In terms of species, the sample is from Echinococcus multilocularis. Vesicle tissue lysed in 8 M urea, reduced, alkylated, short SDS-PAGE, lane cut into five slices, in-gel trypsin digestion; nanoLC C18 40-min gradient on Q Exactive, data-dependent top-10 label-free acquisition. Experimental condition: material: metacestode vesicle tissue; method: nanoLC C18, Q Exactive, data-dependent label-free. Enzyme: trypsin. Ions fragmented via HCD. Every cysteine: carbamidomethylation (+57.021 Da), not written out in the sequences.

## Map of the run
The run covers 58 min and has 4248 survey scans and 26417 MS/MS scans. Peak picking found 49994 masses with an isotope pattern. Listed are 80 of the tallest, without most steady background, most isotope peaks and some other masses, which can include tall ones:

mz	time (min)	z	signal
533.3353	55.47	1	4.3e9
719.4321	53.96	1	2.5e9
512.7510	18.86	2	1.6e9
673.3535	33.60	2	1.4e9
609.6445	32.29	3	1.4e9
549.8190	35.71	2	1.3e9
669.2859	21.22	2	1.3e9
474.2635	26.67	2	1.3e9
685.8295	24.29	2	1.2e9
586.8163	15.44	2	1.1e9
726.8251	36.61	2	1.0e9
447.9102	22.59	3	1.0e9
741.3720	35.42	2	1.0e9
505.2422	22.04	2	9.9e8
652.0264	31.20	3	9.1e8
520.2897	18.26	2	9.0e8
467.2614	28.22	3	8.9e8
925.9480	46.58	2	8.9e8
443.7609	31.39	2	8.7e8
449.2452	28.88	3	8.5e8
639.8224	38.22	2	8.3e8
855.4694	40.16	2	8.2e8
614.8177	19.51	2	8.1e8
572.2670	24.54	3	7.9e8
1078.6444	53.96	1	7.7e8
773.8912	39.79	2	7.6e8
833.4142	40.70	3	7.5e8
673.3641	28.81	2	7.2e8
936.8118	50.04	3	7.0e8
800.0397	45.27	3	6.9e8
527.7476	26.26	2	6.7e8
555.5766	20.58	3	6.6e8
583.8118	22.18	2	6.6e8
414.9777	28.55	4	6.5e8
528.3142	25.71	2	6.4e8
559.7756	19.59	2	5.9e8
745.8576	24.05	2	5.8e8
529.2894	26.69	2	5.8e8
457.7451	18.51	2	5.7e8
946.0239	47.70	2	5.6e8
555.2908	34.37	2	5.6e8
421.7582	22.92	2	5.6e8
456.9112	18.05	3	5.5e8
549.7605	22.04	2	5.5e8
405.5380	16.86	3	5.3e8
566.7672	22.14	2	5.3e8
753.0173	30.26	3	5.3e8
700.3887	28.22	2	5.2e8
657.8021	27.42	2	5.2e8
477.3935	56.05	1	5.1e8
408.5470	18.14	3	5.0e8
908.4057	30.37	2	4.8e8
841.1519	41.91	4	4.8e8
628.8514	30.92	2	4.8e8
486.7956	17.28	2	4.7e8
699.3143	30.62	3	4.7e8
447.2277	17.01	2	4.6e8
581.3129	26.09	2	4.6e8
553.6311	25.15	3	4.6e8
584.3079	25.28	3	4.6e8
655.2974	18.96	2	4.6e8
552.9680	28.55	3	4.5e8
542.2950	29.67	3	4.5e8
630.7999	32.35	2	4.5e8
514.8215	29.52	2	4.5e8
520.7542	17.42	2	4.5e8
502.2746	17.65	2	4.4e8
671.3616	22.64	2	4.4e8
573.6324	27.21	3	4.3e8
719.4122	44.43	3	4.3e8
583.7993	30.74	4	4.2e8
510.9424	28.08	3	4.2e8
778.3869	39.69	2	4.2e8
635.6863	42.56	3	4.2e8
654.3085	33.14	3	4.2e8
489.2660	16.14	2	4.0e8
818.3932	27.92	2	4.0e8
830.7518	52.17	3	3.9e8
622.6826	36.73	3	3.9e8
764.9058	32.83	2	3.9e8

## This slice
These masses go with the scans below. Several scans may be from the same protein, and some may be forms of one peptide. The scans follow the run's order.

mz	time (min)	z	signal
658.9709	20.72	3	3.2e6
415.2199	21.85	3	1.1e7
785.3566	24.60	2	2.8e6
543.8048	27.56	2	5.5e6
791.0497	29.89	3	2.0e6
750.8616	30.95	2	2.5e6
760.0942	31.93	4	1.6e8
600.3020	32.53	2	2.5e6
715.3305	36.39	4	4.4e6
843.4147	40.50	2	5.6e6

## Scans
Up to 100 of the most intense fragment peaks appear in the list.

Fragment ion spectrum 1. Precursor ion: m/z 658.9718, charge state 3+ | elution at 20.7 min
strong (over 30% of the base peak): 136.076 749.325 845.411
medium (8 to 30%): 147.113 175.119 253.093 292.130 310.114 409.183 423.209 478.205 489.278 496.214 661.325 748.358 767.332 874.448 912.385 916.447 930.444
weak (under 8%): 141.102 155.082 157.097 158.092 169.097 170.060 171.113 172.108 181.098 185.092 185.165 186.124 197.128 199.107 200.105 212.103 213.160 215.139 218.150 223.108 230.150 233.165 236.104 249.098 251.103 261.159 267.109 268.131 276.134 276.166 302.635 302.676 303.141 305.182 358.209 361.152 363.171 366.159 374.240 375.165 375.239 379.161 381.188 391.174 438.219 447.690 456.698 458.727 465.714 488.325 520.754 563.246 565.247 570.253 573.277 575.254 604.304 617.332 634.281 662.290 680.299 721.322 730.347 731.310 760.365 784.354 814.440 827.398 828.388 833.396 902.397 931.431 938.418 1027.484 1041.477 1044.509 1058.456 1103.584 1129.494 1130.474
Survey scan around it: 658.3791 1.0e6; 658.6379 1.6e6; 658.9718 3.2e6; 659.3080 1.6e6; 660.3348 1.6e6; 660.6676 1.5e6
Candidates, best first:
* DHGVSPSSYQAPSGDNVTR via the M+1 peak | 0.99
Protein: Ubiquitin-like modifier-activating enzyme ATG7 (EmuJ_001055800, A0A068YDJ0)
Explained peaks: 136.076 imm(Y), 141.102 int. AP-CO, 157.097 int. GV, 158.092 y1-NH3, 169.097 int. AP, 172.108 int. QA-CO, 175.119 y1, 185.092 int. SP, 200.105 int. QA, 223.108 int. SY-CO, 251.103 int. SY, 253.093 b2, 276.166 y2, 292.130 int. YQ, 310.114 b3, 358.209 y3-NH3, 361.152 int. SYQ-H2O, 375.165 b8-H2O++, 375.239 y3, 379.161 int. SYQ, 381.188 a4, 391.174 b4-H2O, 409.183 b4, 423.209 y8++, 456.698 b9-H2O++, 458.727 y9++, 478.205 b5-H2O, 489.278 y4, 496.214 b5, 563.246 int. PSSYQ, 565.247 b11++, 570.253 int. PSGDNV, 575.254 b6-H2O, 604.304 y5, 634.281 int. PSSYQA, 661.325 y6, 662.290 b7-H2O, 680.299 b7, 730.347 y7-H2O, 748.358 y7, 749.325 b8-H2O, 767.332 b8, 827.398 y8-H2O, 828.388 y8-NH3, 845.411 y8, 912.385 b9-H2O, 916.447 y9, 1027.484 y10-NH3, 1044.509 y10, 1058.456 b10, 1129.494 b11

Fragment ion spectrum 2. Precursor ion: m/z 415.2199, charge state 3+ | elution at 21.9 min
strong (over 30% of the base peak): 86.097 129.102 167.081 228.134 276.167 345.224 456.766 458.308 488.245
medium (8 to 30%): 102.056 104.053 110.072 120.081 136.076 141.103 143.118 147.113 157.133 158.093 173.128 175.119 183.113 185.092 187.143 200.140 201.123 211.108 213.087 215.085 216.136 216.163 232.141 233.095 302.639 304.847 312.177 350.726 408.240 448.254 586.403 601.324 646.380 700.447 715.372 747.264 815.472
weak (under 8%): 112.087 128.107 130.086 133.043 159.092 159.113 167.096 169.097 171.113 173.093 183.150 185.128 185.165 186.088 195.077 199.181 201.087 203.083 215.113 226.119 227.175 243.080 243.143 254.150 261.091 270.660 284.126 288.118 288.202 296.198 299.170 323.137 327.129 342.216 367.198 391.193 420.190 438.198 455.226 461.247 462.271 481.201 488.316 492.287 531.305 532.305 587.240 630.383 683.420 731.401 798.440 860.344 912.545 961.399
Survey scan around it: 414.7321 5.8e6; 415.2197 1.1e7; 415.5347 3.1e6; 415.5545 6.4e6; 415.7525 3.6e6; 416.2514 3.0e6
Candidates, best first: unknown

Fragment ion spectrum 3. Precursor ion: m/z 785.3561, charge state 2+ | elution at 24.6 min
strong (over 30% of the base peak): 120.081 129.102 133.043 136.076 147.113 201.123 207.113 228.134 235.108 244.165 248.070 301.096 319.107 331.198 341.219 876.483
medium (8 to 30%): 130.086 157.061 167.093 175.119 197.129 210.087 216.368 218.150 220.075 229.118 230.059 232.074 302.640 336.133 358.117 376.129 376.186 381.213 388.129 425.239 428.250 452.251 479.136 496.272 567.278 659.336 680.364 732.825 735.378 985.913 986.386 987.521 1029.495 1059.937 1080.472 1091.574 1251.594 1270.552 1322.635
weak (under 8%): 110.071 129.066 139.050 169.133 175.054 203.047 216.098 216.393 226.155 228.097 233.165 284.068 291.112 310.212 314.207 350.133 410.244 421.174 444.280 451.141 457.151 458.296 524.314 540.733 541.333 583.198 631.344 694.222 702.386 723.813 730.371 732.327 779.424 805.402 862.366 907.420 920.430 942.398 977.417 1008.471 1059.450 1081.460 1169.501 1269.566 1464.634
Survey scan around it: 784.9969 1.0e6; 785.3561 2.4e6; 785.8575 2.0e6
Candidates, best first:
* CSACSQPVIDAYAK | 0.99
Protein: Ubiquitin-like modifier-activating enzyme ATG7 (EmuJ_001055800, A0A068YDJ0)
Explained peaks: 129.102 y1-H2O, 130.086 y1-NH3, 133.043 a1, 136.076 imm(Y), 147.113 y1, 169.133 int. PV-CO, 197.129 int. PV, 201.123 y2-NH3, 207.113 int. AY-CO, 216.098 int. SQ, 218.150 y2, 220.075 a2, 229.118 int. ID, 230.059 b2-H2O, 232.074 int. AC, 235.108 int. AY, 248.070 b2, 291.112 a3, 301.096 b3-H2O, 310.212 int. PVI, 319.107 b3, 350.133 int. DAY, 358.117 int. CSQ-H2O, 376.129 int. CSQ, 381.213 y3, 421.174 int. DAYA, 425.239 int. PVID, 451.141 a4, 452.251 y4, 479.136 b4, 567.278 y5, 659.336 int. PVIDAY, 680.364 y6, 694.222 b6, 779.424 y7, 876.483 y8, 987.521 y9-NH3, 1091.574 y10, 1251.594 y11, 1322.635 y12

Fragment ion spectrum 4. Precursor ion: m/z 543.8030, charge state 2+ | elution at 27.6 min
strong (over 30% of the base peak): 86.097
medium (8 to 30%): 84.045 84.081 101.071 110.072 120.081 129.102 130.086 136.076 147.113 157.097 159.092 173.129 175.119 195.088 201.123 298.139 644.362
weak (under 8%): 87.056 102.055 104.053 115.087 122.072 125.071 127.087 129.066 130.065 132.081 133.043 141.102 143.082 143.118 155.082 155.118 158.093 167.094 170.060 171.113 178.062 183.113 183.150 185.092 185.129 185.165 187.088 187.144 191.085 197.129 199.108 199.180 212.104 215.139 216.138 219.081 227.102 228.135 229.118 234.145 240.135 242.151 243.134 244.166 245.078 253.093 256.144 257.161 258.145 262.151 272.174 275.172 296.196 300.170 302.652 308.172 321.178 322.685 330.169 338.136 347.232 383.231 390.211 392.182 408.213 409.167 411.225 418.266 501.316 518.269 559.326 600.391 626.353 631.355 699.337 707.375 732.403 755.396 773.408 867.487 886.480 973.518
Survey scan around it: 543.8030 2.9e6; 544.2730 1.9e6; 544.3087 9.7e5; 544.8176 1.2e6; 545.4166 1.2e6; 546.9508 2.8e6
Candidates, best first:
* ISIEPEALSK | 0.90
Protein: Ubiquitin-like modifier-activating enzyme ATG7 (EmuJ_001055800, A0A068YDJ0)
Explained peaks: 84.045 imm(E-H2O), 84.081 imm(K-NH3), 86.097 imm(L/I), 102.055 imm(E), 129.102 y1-H2O, 130.086 y1-NH3, 147.113 y1, 173.129 a2, 183.113 b2-H2O, 201.123 b2, 234.145 y2, 296.196 b3-H2O, 298.139 int. PEA, 322.685 y6++, 330.169 int. SIE, 347.232 y3, 411.225 int. PEAL, 418.266 y4, 626.353 y6-H2O, 644.362 y6, 755.396 y7-H2O, 773.408 y7, 886.480 y8, 973.518 y9

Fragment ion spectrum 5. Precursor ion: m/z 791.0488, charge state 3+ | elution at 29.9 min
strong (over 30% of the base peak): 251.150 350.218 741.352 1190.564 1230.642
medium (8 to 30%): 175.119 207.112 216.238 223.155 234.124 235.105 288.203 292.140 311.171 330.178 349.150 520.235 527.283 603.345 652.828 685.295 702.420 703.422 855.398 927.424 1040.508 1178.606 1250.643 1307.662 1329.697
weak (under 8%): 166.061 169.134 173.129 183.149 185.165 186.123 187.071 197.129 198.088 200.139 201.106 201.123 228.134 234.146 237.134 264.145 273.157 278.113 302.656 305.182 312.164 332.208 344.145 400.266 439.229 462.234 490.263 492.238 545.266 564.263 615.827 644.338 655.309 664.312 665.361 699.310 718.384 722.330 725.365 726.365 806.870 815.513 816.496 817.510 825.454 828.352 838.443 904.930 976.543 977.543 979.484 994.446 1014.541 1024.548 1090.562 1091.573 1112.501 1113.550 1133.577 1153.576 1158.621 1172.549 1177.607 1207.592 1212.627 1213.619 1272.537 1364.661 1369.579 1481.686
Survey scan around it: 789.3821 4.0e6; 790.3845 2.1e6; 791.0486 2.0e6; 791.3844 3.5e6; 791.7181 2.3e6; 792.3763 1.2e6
Candidates, best first:
* AYNLTVPMPGHPVSNASAGSDASK | 0.99
Protein: Ubiquitin-like modifier-activating enzyme ATG7 (EmuJ_001055800, A0A068YDJ0)
Explained peaks: 207.112 a2, 234.146 y2, 235.105 b2, 305.182 y3, 349.150 b3, 462.234 b4, 545.266 b5-H2O, 564.263 y6, 644.338 b6-H2O, 655.309 y14-H2O++, 664.312 y14++, 722.330 y8, 741.352 y16++, 806.870 y17++, 855.398 y18++, 904.930 y19++, 994.446 y11, 1172.549 y13-H2O, 1190.564 y13, 1481.686 y16

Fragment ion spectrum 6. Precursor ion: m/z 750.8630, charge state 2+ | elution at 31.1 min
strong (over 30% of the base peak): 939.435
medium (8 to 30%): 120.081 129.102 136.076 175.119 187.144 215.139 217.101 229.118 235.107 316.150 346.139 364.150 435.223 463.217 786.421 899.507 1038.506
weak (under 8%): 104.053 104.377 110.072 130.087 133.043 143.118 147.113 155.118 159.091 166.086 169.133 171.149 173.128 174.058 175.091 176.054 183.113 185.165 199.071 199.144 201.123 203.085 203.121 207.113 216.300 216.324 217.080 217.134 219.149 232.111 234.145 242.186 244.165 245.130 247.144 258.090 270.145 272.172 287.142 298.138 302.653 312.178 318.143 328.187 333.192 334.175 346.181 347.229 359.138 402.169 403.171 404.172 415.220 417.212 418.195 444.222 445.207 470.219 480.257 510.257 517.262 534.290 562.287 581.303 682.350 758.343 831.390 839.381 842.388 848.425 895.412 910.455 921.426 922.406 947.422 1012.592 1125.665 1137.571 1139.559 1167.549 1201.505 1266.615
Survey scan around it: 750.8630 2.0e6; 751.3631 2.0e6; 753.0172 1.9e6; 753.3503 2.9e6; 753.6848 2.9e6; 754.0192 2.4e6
Candidates, best first:
* FSEVVPCTTAFSR | 0.99
Protein: Ubiquitin-like modifier-activating enzyme ATG7 (EmuJ_001055800, A0A068YDJ0)
Explained peaks: 120.081 imm(F), 133.043 imm(C(cam)), 171.149 int. VV-CO, 175.119 y1, 199.071 int. SE-H2O, 199.144 int. VV, 201.123 int. EV-CO, 207.113 a2, 217.080 int. SE, 229.118 int. EV, 235.107 b2, 258.090 int. PC, 298.138 int. SEV-H2O, 316.150 int. SEV, 328.187 int. EVV, 346.139 b3-H2O, 359.138 int. PCT, 364.150 b3, 415.220 int. SEVV, 435.223 a4, 445.207 b4-H2O, 463.217 b4, 470.219 y8++, 480.257 y4, 534.290 a5, 562.287 b5, 581.303 y5, 682.350 y6, 842.388 y7, 921.426 y8-H2O, 922.406 y8-NH3, 939.435 y8, 1038.506 y9, 1137.571 y10, 1266.615 y11

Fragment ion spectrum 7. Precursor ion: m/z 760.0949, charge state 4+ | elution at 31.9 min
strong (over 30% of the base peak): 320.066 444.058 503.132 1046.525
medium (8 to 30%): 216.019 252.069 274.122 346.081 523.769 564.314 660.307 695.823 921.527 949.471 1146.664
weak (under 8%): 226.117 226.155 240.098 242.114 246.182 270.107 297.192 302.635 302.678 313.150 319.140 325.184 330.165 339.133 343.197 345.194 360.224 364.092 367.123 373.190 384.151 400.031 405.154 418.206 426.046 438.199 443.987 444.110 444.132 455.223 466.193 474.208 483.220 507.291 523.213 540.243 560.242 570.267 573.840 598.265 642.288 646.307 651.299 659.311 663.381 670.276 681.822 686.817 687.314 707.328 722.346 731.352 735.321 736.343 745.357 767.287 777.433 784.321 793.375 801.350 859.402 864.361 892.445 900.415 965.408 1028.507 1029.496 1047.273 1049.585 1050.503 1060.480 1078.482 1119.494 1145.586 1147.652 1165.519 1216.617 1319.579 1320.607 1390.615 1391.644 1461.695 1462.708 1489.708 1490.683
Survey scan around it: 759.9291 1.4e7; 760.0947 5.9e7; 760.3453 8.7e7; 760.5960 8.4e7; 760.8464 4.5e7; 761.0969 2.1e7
Candidates, best first: unassigned

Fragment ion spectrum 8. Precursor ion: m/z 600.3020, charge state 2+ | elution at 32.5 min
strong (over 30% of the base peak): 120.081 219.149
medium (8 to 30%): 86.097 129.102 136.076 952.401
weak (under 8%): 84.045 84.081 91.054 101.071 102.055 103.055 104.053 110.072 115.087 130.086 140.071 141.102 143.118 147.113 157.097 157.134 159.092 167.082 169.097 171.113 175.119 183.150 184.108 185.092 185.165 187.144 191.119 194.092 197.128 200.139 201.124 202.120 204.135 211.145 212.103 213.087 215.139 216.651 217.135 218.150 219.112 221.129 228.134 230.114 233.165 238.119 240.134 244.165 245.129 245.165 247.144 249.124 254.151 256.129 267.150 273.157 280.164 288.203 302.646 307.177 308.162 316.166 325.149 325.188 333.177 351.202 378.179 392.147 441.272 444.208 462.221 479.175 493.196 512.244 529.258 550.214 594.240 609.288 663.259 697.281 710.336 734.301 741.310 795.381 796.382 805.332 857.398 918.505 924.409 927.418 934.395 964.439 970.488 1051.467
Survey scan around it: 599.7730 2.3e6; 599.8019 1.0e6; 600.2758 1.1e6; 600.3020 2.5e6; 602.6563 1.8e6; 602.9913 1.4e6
Candidates, best first:
* QTLFTFEDAK | 0.99
Protein: Ubiquitin-like modifier-activating enzyme ATG7 (EmuJ_001055800, A0A068YDJ0)
Explained peaks: 84.045 imm(E-H2O), 84.081 imm(K-NH3), 86.097 imm(L/I), 101.071 a1, 102.055 imm(E), 120.081 imm(F), 129.102 y1-H2O, 130.086 y1-NH3, 147.113 y1, 187.144 int. TL-CO, 197.128 int. TL-H2O, 200.139 y2-H2O, 201.124 y2-NH3, 202.120 a2, 212.103 b2-H2O, 213.087 b2-NH3, 215.139 int. TL, 218.150 y2, 221.129 int. FT-CO, 230.114 b2, 249.124 int. FT, 325.188 b3-H2O, 333.177 y3, 392.147 int. FED, 444.208 y4-H2O, 462.221 y4, 493.196 int. TFED, 609.288 y5, 710.336 y6, 857.398 y7, 964.439 b8-H2O, 970.488 y8

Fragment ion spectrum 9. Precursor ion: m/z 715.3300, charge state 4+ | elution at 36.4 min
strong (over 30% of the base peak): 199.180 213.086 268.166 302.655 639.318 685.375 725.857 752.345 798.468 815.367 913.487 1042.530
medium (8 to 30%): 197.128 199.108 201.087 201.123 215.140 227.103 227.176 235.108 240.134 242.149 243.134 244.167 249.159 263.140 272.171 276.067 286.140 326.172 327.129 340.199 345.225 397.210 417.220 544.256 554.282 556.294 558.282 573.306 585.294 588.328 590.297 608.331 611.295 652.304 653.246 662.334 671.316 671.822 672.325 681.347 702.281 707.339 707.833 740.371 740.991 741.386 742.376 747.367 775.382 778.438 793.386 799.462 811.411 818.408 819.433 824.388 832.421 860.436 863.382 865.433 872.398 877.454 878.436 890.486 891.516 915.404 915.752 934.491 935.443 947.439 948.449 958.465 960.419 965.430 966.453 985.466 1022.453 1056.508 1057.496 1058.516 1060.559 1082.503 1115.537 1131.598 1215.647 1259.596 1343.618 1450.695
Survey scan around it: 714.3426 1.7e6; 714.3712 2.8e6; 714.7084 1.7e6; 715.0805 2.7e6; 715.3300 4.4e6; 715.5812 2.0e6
Candidates, best first:
* IGNETHYIGFCDPSSHEDLPGWGLR via the M+1 peak | 0.99
Protein: Ubiquitin-like modifier-activating enzyme ATG7 (EmuJ_001055800, A0A068YDJ0)
Explained peaks: 268.166 int. LPG, 326.172 int. DLP, 345.225 y3, 588.328 y5, 590.297 y10++, 652.304 b6, 685.375 y6, 725.857 y13++, 798.468 y7, 815.367 b7, 863.382 y15++, 913.487 y8, 915.404 y24+++, 965.430 y17++, 985.466 b9, 1042.530 y9, 1450.695 y13

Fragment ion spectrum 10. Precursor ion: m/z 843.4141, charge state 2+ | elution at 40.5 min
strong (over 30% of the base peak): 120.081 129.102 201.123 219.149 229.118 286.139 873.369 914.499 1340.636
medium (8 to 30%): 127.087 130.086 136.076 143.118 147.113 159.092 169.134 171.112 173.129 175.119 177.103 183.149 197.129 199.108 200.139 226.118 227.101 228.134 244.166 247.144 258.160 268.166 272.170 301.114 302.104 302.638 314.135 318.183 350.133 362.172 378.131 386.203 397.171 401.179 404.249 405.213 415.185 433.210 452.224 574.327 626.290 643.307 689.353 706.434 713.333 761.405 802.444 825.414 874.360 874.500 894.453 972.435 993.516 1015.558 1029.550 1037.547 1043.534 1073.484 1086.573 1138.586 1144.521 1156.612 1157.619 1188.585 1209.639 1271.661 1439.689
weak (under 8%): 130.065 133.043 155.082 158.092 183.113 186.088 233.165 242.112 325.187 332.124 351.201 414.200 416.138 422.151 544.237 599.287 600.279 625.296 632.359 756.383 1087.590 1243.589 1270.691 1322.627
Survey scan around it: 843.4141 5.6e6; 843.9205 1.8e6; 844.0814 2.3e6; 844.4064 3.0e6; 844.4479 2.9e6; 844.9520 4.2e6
Candidates, best first:
* VFDDATYLEEVSGLK | 0.99
Protein: Ubiquitin-like modifier-activating enzyme ATG7 (EmuJ_001055800, A0A068YDJ0)
Explained peaks: 120.081 imm(F), 129.102 y1-H2O, 130.086 y1-NH3, 136.076 imm(Y), 147.113 y1, 219.149 a2, 247.144 b2, 362.172 b3, 378.131 int. FDD, 404.249 y4, 632.359 y6, 761.405 y7, 874.500 y8, 1037.547 y9, 1138.586 y10, 1209.639 y11, 1439.689 y13

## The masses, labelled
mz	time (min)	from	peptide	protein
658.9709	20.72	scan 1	DHGVSPSSYQAPSGDNVTR via the M+1 peak	Ubiquitin-like modifier-activating enzyme ATG7 (A0A068YDJ0)
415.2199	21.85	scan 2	unknown	-
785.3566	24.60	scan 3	CSACSQPVIDAYAK	Ubiquitin-like modifier-activating enzyme ATG7 (A0A068YDJ0)
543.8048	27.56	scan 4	ISIEPEALSK	Ubiquitin-like modifier-activating enzyme ATG7 (A0A068YDJ0)
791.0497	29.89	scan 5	AYNLTVPMPGHPVSNASAGSDASK	Ubiquitin-like modifier-activating enzyme ATG7 (A0A068YDJ0)
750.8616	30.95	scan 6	FSEVVPCTTAFSR	Ubiquitin-like modifier-activating enzyme ATG7 (A0A068YDJ0)
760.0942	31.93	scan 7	unknown	-
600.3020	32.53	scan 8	QTLFTFEDAK	Ubiquitin-like modifier-activating enzyme ATG7 (A0A068YDJ0)
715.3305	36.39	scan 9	IGNETHYIGFCDPSSHEDLPGWGLR via the M+1 peak	Ubiquitin-like modifier-activating enzyme ATG7 (A0A068YDJ0)
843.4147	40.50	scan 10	VFDDATYLEEVSGLK	Ubiquitin-like modifier-activating enzyme ATG7 (A0A068YDJ0)

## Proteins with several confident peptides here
- Scans 1, 3, 4, 5, 6, 8, 9 and 10: 8 peptides of Ubiquitin-like modifier-activating enzyme ATG7 (EmuJ_001055800, A0A068YDJ0). These scans cover residues 256-280, 320-329, 429-438, 462-485, 551-569, 663-689 and 698-712 of its 736 residues.